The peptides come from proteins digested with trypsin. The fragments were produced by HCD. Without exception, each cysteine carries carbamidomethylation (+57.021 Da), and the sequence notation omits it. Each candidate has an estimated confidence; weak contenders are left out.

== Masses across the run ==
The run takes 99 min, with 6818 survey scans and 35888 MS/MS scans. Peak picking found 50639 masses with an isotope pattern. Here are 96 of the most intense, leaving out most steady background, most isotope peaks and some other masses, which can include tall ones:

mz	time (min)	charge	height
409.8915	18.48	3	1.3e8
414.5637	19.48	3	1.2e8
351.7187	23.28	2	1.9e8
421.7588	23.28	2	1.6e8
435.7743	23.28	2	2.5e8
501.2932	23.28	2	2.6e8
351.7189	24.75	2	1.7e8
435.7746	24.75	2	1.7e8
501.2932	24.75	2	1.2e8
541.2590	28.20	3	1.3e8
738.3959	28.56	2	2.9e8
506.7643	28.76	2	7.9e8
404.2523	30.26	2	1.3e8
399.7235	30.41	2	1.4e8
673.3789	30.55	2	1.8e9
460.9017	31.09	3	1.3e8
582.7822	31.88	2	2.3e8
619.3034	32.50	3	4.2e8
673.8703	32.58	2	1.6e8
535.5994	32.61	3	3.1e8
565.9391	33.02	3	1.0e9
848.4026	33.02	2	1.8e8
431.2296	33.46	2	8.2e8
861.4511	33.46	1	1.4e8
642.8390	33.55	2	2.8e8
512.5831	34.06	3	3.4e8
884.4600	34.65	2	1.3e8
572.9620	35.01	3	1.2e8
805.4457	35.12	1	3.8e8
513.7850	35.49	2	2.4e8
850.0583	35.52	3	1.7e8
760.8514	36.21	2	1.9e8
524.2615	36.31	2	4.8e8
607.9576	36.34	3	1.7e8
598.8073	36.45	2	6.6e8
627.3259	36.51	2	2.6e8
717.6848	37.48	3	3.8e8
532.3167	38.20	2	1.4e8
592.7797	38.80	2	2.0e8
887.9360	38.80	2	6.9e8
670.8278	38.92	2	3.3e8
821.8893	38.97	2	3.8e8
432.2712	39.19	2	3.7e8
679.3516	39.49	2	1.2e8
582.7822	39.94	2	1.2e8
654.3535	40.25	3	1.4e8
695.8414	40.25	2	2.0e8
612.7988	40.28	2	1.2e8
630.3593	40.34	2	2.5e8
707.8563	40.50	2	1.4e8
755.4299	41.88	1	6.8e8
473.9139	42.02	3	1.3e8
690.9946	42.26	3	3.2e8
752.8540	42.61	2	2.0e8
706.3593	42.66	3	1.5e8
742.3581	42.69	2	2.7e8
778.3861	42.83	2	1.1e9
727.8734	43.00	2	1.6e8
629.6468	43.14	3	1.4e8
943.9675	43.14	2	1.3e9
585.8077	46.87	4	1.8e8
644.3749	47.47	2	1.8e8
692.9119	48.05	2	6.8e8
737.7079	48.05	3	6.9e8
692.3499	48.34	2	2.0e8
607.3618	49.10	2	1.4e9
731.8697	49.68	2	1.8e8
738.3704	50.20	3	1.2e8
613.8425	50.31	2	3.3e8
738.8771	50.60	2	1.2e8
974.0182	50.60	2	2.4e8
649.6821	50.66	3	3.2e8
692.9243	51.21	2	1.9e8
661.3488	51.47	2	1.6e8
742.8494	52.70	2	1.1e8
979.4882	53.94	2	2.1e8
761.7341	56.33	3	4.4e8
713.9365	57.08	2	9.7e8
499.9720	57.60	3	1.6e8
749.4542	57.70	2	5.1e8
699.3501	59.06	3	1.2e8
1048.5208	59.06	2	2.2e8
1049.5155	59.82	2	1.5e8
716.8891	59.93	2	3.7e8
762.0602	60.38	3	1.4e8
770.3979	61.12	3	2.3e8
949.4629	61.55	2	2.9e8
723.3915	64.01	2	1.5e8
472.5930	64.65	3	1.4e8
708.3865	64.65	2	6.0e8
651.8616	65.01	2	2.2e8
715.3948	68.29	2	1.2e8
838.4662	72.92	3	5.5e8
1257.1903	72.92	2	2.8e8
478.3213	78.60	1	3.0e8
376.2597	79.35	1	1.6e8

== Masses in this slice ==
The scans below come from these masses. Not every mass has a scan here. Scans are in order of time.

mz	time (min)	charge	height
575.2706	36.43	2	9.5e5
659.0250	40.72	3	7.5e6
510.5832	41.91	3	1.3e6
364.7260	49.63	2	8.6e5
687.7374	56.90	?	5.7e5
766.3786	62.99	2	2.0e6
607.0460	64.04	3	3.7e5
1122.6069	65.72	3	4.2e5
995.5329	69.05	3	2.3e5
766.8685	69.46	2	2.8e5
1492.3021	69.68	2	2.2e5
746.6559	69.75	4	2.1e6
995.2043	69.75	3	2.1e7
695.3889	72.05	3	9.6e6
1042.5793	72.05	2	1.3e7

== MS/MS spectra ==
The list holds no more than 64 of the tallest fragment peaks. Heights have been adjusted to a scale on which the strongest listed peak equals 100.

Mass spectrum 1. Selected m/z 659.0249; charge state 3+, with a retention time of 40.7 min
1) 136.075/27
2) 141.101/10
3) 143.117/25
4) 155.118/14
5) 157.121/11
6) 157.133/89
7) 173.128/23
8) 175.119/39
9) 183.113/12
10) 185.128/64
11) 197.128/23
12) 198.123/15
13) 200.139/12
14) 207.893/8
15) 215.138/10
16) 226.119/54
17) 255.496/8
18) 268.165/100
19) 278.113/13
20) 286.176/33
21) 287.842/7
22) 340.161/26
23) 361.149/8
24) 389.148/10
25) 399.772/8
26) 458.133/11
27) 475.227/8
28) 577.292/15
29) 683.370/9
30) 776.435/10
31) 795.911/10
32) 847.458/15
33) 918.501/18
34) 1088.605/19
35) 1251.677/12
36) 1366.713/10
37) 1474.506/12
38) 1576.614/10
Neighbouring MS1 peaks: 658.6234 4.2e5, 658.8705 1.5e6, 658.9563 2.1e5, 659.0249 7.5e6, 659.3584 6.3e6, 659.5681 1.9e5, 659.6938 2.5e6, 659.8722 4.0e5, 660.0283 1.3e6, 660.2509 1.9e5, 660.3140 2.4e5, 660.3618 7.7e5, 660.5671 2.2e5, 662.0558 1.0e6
Ion assignments: no ion series assigned
Plausible peptides: no confident match

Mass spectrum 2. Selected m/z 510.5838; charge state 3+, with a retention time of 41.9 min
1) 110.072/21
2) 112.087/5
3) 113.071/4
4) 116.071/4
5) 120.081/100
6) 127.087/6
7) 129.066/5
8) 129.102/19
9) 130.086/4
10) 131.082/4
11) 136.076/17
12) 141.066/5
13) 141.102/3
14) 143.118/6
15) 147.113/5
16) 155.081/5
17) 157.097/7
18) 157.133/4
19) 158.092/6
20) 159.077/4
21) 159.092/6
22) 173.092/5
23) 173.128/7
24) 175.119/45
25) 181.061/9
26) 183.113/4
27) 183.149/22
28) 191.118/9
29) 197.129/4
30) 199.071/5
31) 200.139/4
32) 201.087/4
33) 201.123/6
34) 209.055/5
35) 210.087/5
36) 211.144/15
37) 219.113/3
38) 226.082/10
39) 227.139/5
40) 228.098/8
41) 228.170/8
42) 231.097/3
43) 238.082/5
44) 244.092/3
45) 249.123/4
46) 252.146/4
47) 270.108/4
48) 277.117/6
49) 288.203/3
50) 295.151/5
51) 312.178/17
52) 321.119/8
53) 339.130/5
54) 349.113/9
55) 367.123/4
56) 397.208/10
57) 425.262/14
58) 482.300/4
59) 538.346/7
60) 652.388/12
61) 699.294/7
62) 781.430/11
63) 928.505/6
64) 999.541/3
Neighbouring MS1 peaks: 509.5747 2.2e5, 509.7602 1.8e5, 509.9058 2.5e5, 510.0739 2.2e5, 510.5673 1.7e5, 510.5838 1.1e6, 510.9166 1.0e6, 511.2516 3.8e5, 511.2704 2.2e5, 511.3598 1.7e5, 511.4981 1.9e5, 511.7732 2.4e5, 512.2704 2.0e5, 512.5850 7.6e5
Ion assignments: 110.072 H immonium, 112.087 R-NH3 immonium, 120.081 F immonium, 131.082 internal GT-CO, 141.066 internal GT-H2O, 158.092 y1-NH3, 159.077 internal GT, 173.092 internal EA-CO, 175.119 y1, 191.118 internal AF-CO, 201.087 internal EA, 219.113 internal AF, 226.082 b2-H2O, 231.097 internal TE, 244.092 b2, 249.123 internal FE-CO, 277.117 internal FE, 295.151 y2-NH3, 312.178 y2, 425.262 y3, 538.346 y4, 652.388 y5, 781.430 y6, 928.505 y7, 999.541 y8
Plausible peptides:
  ENGTEAFENLIHR (prob. 0.99)

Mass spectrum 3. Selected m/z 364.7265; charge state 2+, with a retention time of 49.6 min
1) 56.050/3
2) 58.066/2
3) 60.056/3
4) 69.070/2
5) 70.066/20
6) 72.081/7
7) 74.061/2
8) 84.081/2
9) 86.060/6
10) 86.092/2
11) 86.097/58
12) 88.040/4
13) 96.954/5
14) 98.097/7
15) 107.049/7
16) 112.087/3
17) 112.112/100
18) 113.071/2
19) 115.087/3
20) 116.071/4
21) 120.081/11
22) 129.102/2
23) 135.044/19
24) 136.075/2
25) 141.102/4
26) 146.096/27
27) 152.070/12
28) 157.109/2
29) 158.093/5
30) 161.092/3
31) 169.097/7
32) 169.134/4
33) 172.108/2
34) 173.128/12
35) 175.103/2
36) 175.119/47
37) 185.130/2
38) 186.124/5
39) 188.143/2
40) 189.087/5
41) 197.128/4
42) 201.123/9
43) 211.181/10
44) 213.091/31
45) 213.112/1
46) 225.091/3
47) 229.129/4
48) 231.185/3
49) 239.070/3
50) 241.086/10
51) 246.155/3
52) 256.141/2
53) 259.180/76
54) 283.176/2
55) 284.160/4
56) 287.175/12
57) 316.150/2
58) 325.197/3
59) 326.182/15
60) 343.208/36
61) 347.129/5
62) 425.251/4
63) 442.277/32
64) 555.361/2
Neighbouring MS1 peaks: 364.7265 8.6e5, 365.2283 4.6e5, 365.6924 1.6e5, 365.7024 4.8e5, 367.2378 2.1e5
Ion assignments: no ion series assigned
Plausible peptides: no reliable match

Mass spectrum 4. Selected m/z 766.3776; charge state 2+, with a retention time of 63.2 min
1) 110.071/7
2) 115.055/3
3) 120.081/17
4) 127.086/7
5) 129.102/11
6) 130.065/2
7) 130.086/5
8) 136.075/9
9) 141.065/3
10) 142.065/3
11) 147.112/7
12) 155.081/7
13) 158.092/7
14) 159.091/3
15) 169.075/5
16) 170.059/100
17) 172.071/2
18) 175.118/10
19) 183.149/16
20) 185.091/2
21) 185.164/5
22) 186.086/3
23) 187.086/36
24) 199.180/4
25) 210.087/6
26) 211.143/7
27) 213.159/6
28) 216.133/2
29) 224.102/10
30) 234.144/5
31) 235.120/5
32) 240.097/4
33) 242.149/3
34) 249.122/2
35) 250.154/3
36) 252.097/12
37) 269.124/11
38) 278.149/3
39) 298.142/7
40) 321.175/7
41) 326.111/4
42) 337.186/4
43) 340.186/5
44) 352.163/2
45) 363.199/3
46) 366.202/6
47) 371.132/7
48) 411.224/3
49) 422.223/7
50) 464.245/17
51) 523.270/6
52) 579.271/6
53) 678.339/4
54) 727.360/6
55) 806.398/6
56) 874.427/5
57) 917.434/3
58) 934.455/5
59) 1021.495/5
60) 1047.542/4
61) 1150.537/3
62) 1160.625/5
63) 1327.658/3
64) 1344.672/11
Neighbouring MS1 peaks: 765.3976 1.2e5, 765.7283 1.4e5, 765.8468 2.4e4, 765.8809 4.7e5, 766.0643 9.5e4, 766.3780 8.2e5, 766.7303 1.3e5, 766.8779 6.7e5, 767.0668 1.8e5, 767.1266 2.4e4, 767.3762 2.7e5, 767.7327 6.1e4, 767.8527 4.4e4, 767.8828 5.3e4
Ion assignments: 120.081 F immonium, 129.102 y1-H2O, 130.086 y1-NH3, 147.112 y1, 172.071 b2, 216.133 y2-H2O, 234.144 y2, 252.097 b3-NH3, 269.124 b3, 321.175 y3, 340.186 internal PLE, 352.163 internal FFG, 422.223 y4, 523.270 y5, 727.360 y7, 874.427 y8, 1021.495 y9, 1150.537 y10
Plausible peptides:
  NGPLEFFGFTTSSK (prob. 0.99)

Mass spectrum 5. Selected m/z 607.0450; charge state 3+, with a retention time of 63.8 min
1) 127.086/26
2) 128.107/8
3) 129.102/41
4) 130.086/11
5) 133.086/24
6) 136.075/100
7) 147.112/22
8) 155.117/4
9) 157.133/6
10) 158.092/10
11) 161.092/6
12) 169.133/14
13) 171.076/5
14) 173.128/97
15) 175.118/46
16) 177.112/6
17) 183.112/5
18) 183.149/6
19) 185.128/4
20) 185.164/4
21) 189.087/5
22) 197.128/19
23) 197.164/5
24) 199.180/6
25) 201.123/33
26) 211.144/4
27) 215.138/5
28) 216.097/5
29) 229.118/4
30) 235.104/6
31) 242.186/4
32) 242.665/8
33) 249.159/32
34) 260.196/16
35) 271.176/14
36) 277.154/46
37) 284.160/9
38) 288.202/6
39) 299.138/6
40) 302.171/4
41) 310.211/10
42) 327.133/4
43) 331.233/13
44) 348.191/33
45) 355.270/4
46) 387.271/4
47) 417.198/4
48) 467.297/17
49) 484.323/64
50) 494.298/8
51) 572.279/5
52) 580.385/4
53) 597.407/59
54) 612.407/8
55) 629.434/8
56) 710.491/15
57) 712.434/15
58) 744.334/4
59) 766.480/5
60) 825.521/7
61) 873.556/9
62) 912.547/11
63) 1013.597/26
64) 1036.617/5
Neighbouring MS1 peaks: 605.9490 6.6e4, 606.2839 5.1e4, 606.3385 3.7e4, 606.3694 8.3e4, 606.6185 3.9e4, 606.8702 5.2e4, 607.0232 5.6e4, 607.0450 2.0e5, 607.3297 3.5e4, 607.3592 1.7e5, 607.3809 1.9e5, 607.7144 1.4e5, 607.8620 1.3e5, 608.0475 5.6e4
Ion assignments: 136.075 Y immonium, 158.092 y1-NH3, 169.133 b3-H2O++, 175.118 y1, 242.186 b2, 242.665 y4++, 271.176 y2-NH3, 288.202 y2, 310.211 internal LPV, 355.270 b3, 387.271 y3, 467.297 y4-NH3, 484.323 y4, 580.385 y5-NH3, 597.407 y5, 612.407 b6, 710.491 y6, 873.556 y7, 1036.617 y8
Plausible peptides:
  KLITGVK(carb)YYILPVIR (prob. 0.90)

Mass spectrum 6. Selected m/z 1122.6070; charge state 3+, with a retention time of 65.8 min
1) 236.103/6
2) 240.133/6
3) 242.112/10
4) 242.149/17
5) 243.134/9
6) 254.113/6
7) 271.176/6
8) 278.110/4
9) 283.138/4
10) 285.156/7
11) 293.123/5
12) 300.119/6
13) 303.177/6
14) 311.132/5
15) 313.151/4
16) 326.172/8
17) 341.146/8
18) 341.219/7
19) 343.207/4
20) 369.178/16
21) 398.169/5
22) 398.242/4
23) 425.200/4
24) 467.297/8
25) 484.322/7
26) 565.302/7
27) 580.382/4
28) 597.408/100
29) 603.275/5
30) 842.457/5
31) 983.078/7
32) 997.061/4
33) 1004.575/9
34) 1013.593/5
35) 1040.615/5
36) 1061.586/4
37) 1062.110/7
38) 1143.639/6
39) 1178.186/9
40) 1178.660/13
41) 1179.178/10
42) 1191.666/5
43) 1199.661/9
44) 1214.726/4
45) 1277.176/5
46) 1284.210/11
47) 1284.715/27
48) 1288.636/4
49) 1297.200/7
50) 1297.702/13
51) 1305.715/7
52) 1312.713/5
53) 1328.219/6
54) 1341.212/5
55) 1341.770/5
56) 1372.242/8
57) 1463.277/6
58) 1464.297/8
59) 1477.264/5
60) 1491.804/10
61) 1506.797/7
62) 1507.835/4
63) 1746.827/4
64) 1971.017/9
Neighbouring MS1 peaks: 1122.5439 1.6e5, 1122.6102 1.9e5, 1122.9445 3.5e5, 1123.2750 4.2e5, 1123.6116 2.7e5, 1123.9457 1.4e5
Ion assignments: 242.112 internal GPS, 271.176 y2-NH3, 285.156 internal NIG, 300.119 internal SPD, 326.172 internal PDI, 341.146 internal NPE, 341.219 b3, 398.242 b4, 467.297 y4-NH3, 484.322 y4, 565.302 b6-NH3, 580.382 y5-NH3, 597.408 y5, 603.275 internal PDIYN, 1004.575 y18++, 1013.593 y9, 1061.586 y19++, 1199.661 y21++, 1297.200 y23-NH3++, 1297.702 y23-NH3++ isotope, 1305.715 y23++
Plausible peptides:
  LNIGPSSSPDIYNPEAGRIK(carb)TVTSLDLPVLR (prob. 0.25)

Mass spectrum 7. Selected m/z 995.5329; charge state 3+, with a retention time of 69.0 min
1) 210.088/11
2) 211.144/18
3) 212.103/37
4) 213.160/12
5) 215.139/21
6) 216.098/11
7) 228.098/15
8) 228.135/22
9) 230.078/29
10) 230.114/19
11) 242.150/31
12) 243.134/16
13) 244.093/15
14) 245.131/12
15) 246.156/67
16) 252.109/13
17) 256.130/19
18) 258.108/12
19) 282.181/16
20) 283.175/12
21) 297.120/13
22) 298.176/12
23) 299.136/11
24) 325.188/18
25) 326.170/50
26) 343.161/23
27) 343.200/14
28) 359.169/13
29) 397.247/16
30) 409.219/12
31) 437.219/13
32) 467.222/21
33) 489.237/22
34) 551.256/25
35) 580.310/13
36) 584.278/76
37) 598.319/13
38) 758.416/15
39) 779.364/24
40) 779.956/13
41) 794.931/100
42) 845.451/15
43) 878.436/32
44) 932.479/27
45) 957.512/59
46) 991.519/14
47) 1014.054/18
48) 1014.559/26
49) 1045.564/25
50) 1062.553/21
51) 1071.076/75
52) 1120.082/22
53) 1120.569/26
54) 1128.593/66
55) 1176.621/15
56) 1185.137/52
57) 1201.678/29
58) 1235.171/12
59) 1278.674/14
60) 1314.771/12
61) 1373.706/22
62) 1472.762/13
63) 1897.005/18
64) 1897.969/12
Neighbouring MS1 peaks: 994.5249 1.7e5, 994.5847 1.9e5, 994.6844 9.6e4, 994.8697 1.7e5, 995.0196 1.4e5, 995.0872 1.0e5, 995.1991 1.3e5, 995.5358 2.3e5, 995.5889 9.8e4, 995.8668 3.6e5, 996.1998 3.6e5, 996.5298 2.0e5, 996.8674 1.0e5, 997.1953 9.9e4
Ion assignments: 211.144 internal LP, 212.103 internal AGT-H2O, 213.160 internal VI, 216.098 internal NE-CO, 228.135 internal NL, 230.078 internal N(deam)N, 230.114 internal AGT, 242.150 b3, 244.093 internal NE, 246.156 y2, 325.188 b4-H2O, 326.170 internal PLD, 343.161 internal IN(deam)N, 343.200 b4, 489.237 y4, 598.319 b7-H2O, 794.931 y14++, 957.512 y17++, 1014.054 y18++, 1014.559 y18++ isotope, 1062.553 y19-NH3++, 1071.076 y19++, 1120.082 y20-NH3++, 1128.593 y20++, 1176.621 y21-NH3++, 1185.137 y21++, 1373.706 y12-NH3, 1472.762 y13-NH3, 1897.005 y17-NH3
Plausible peptides:
  LAGTSSVIN(deam)NLPLDVVAATFNLQRNEAR (prob. 0.85)

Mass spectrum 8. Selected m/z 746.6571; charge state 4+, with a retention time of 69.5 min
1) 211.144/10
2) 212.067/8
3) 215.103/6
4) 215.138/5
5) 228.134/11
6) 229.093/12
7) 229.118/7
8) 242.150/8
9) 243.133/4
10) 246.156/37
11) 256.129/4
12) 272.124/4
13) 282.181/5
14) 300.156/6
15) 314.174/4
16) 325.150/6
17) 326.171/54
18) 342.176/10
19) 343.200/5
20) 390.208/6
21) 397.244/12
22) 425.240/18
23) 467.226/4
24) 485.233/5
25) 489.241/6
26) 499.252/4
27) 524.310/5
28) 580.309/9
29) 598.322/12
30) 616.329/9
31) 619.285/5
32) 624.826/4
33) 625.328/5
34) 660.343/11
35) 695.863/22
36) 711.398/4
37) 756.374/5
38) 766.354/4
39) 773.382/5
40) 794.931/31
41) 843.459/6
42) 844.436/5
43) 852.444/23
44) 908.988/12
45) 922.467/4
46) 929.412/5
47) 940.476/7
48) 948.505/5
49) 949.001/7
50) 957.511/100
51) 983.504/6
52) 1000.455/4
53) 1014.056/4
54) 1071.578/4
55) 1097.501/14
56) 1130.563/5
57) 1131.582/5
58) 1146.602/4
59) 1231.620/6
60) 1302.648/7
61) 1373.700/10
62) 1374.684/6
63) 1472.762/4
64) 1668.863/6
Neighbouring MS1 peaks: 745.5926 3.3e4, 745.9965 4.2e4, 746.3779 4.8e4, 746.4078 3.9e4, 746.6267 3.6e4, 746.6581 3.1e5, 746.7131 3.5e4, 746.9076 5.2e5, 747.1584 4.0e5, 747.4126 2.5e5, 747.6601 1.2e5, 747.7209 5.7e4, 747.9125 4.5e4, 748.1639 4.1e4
Relative to scan 7, the neutral mass is about 0.98 Da lighter. The peaks in common include that scan's b3, b4, y2, y4, y14++ and y18++.
Ion assignments: 211.144 internal LP, 215.103 internal DV, 228.134 internal IN, 229.093 internal NN, 229.118 internal LD, 242.150 b3, 246.156 y2, 326.171 internal PLD, 342.176 internal INN, 343.200 b4, 425.240 internal PLDV, 489.241 y4, 499.252 b6-H2O, 524.310 internal PLDVV, 598.322 b7-H2O, 616.329 b7, 624.826 y10++, 625.328 y10++ isotope, 660.343 y11++, 695.863 y12++, 711.398 b8-H2O, 756.374 y6-NH3, 794.931 y14++, 843.459 b9, 852.444 y15++, 908.988 y16++, 940.476 b10-NH3, 948.505 y17-H2O++, 949.001 y17-NH3++, 983.504 y8-NH3, 1014.056 y18++, 1130.563 y9-NH3, 1231.620 y10-NH3, 1302.648 y11-NH3, 1373.700 y12-NH3, 1472.762 y13-NH3
Plausible peptides:
  LAGTSSVINNLPLDVVAATFNLQRNEAR (prob. 0.90)

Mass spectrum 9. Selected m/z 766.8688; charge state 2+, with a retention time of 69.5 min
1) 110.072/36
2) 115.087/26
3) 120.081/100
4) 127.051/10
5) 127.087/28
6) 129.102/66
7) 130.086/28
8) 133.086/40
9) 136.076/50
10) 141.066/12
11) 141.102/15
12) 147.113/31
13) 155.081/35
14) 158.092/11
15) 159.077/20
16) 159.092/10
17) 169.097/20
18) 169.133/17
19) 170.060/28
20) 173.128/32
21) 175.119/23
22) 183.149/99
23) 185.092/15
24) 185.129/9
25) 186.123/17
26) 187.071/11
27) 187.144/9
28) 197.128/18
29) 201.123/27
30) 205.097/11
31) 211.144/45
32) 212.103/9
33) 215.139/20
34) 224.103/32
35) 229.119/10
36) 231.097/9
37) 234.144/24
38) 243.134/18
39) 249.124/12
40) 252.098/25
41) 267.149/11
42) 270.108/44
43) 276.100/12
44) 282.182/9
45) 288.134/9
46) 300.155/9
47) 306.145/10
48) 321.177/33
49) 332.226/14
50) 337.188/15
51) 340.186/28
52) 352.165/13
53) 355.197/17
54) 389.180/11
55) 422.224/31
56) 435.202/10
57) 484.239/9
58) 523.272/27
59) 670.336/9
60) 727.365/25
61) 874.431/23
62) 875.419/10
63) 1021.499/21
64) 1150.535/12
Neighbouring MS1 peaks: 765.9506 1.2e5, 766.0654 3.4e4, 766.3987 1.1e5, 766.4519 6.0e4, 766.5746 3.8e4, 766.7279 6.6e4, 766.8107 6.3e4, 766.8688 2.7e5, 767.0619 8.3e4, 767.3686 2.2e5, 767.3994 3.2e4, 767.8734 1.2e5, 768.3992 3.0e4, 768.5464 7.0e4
Relative to scan 4, this peptide measures about 0.98 Da heavier. The peaks in common include that scan's y2, y3, y4, y5, y7, y8, y9 and y10. Moved by the same mass: that scan's b3 to 270.108.
Ion assignments: 120.081 F immonium, 129.102 y1-H2O, 130.086 y1-NH3, 147.113 y1, 234.144 y2, 252.098 b3-H2O, 270.108 b3, 288.134 internal GFT-H2O, 306.145 internal GFT, 321.177 y3, 340.186 internal PLE, 352.165 internal FFG, 422.224 y4, 523.272 y5, 670.336 y6, 727.365 y7, 874.431 y8, 1021.499 y9, 1150.535 y10
Plausible peptides:
  N(deam)GPLEFFGFTTSSK (prob. 0.98)

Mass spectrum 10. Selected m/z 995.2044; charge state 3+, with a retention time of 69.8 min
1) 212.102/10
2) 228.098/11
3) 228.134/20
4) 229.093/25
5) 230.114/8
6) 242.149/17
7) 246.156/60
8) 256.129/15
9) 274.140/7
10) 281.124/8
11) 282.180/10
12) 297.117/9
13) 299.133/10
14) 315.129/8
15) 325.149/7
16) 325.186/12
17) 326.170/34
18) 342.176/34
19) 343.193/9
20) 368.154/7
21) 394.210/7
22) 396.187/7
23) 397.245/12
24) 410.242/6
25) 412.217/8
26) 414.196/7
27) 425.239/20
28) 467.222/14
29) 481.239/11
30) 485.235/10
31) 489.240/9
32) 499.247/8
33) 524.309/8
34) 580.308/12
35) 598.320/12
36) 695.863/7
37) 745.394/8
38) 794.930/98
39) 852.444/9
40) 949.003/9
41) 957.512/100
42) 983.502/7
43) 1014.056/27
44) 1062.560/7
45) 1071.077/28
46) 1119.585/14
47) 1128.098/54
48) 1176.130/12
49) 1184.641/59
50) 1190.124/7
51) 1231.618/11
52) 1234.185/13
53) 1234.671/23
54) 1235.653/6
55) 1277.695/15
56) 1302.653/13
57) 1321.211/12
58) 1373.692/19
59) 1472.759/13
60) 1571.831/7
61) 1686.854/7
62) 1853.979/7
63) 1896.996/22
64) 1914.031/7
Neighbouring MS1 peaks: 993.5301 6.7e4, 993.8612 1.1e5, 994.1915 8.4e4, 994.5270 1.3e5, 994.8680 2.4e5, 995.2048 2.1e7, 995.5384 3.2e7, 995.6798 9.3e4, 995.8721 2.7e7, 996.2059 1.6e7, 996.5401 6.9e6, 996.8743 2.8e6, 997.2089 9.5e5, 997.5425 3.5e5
Same neutral mass as scan 8, at another charge and at about the same time. Recurring here: that scan's b3, b4, y2, y4, y12++, y14++, y15++ and y18++.
Ion assignments: 212.102 internal AGT-H2O, 228.134 internal IN, 229.093 internal NN, 230.114 internal AGT, 242.149 b3, 246.156 y2, 256.129 internal SSV-H2O, 274.140 internal SSV, 297.117 internal NEA-H2O, 315.129 internal NEA, 325.186 b4-H2O, 326.170 internal PLD, 342.176 internal INN, 343.193 b4, 412.217 b5-H2O, 425.239 internal PLDV, 489.240 y4, 499.247 b6-H2O, 524.309 internal PLDVV, 598.320 b7-H2O, 695.863 y12++, 745.394 y13++, 794.930 y14++, 852.444 y15++, 949.003 y17-NH3++, 957.512 y27+++, 983.502 y8-NH3, 1014.056 y18++, 1062.560 y19-NH3++, 1071.077 y19++, 1119.585 y20-NH3++, 1128.098 y20++, 1176.130 y21-NH3++, 1184.641 y21++, 1231.618 y10-NH3, 1234.185 y22++, 1277.695 y23++, 1302.653 y11-NH3, 1321.211 y24++, 1373.692 y12-NH3, 1472.759 y13-NH3, 1571.831 y14-NH3, 1686.854 y15-NH3, 1896.996 y17-NH3, 1914.031 y17
Plausible peptides:
  LAGTSSVINNLPLDVVAATFNLQRNEAR (prob. 0.99)

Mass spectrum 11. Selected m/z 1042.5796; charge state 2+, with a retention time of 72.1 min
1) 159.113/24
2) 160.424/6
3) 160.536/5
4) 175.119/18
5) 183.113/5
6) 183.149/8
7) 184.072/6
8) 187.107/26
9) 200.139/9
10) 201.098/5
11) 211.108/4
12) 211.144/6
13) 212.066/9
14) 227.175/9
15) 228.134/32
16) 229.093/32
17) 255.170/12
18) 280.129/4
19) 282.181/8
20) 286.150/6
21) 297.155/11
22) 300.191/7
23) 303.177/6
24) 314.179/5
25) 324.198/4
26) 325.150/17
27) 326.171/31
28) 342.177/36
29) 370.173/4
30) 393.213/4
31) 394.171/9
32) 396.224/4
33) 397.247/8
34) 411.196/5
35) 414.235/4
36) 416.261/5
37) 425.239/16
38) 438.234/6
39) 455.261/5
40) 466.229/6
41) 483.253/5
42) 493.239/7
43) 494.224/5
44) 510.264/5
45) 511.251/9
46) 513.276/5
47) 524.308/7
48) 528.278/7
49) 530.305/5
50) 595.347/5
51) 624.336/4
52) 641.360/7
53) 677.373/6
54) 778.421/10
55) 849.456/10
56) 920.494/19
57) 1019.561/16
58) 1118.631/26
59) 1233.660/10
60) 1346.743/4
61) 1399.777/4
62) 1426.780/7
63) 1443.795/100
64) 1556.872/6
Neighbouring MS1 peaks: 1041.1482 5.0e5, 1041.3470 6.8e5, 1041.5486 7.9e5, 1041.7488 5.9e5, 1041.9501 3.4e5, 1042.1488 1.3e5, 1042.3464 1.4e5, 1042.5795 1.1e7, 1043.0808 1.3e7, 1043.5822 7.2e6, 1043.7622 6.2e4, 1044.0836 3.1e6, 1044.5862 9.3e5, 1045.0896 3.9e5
Ion assignments: 159.113 a2, 175.119 y1, 183.149 internal LP-CO, 187.107 b2, 200.139 internal IN-CO, 201.098 internal NN-CO, 211.144 internal LP, 228.134 internal IN, 229.093 internal NN, 282.181 b3-H2O, 286.150 y2-NH3, 300.191 b3, 303.177 y2, 326.171 internal PLD, 342.177 internal INN, 396.224 b4-H2O, 414.235 b4, 416.261 y3, 425.239 internal PLDV, 455.261 internal INNL, 510.264 b5-H2O, 511.251 b5-NH3, 513.276 y4-NH3, 524.308 internal PLDVV, 528.278 b5, 530.305 y4, 595.347 internal PLDVVA, 624.336 b6-NH3, 641.360 b6, 677.373 y5, 778.421 y6, 849.456 y7, 920.494 y8, 1019.561 y9, 1118.631 y10, 1233.660 y11, 1346.743 y12, 1426.780 y13-NH3, 1443.795 y13, 1556.872 y14
Plausible peptides:
  SVINNLPLDVVAATFNLQR (prob. 0.99)

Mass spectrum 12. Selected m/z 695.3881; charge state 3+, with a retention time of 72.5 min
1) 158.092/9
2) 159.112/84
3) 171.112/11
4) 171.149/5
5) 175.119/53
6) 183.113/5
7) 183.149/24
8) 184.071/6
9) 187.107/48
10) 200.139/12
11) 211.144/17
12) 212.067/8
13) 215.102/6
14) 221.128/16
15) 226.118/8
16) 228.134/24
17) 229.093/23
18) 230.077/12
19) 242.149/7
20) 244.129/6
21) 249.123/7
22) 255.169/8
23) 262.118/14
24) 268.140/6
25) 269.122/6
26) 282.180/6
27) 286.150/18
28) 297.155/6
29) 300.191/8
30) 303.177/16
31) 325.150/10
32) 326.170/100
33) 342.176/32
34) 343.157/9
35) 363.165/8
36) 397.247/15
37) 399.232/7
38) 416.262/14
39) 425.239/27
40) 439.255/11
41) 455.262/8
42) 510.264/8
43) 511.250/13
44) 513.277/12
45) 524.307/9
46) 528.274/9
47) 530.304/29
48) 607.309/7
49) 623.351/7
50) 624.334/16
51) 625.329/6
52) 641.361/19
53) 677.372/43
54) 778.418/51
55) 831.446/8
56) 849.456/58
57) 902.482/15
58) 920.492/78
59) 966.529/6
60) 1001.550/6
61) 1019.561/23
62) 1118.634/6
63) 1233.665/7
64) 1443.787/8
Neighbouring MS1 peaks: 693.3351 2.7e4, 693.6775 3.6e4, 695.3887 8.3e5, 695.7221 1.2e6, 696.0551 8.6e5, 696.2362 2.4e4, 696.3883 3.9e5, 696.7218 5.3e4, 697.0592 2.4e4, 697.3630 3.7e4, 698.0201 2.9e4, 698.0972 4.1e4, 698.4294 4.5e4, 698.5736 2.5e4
The same neutral mass as scan 11, in a different charge state and at about the same time. The peaks in common include scan 11's y5, y6, y7, y8, y9, y10, y11 and y13.
Ion assignments: 158.092 y1-NH3, 159.112 a2, 171.112 internal VA, 175.119 y1, 183.149 internal LP-CO, 187.107 b2, 200.139 internal IN-CO, 211.144 internal LP, 215.102 internal DV, 221.128 internal TF-CO, 226.118 internal AAT-H2O, 228.134 internal IN, 229.093 internal NN, 242.149 internal LQ, 244.129 internal AAT, 249.123 internal TF, 262.118 internal FN, 282.180 b3-H2O, 286.150 y2-NH3, 300.191 b3, 303.177 y2, 326.170 internal PLD, 342.176 internal INN, 363.165 internal TFN, 399.232 y3-NH3, 416.262 y3, 425.239 internal PLDV, 439.255 internal LPLD, 455.262 internal INNL, 510.264 b5-H2O, 511.250 b5-NH3, 513.277 y4-NH3, 524.307 internal PLDVV, 528.274 b5, 530.304 y4, 623.351 b6-H2O, 624.334 b6-NH3, 641.361 b6, 677.372 y5, 778.418 y6, 831.446 y7-H2O, 849.456 y7, 902.482 y8-H2O, 920.492 y8, 966.529 b9, 1001.550 y9-H2O, 1019.561 y9, 1118.634 y10, 1233.665 y11, 1443.787 y13
Plausible peptides:
  SVINNLPLDVVAATFNLQR (prob. 0.99)

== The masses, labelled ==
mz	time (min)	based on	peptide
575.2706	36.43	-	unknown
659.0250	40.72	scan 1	unknown
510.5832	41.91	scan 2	ENGTEAFENLIHR
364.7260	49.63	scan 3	unknown
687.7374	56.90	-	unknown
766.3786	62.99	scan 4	NGPLEFFGFTTSSK
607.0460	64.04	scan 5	KLITGVK(carb)YYILPVIR
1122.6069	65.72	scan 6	LNIGPSSSPDIYNPEAGRIK(carb)TVTSLDLPVLR (only a guess)
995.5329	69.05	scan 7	LAGTSSVIN(deam)NLPLDVVAATFNLQRNEAR
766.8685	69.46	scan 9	N(deam)GPLEFFGFTTSSK
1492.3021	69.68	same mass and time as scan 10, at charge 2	LAGTSSVINNLPLDVVAATFNLQRNEAR
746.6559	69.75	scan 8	LAGTSSVINNLPLDVVAATFNLQRNEAR
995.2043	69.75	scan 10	LAGTSSVINNLPLDVVAATFNLQRNEAR
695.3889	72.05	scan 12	SVINNLPLDVVAATFNLQR
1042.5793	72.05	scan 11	SVINNLPLDVVAATFNLQR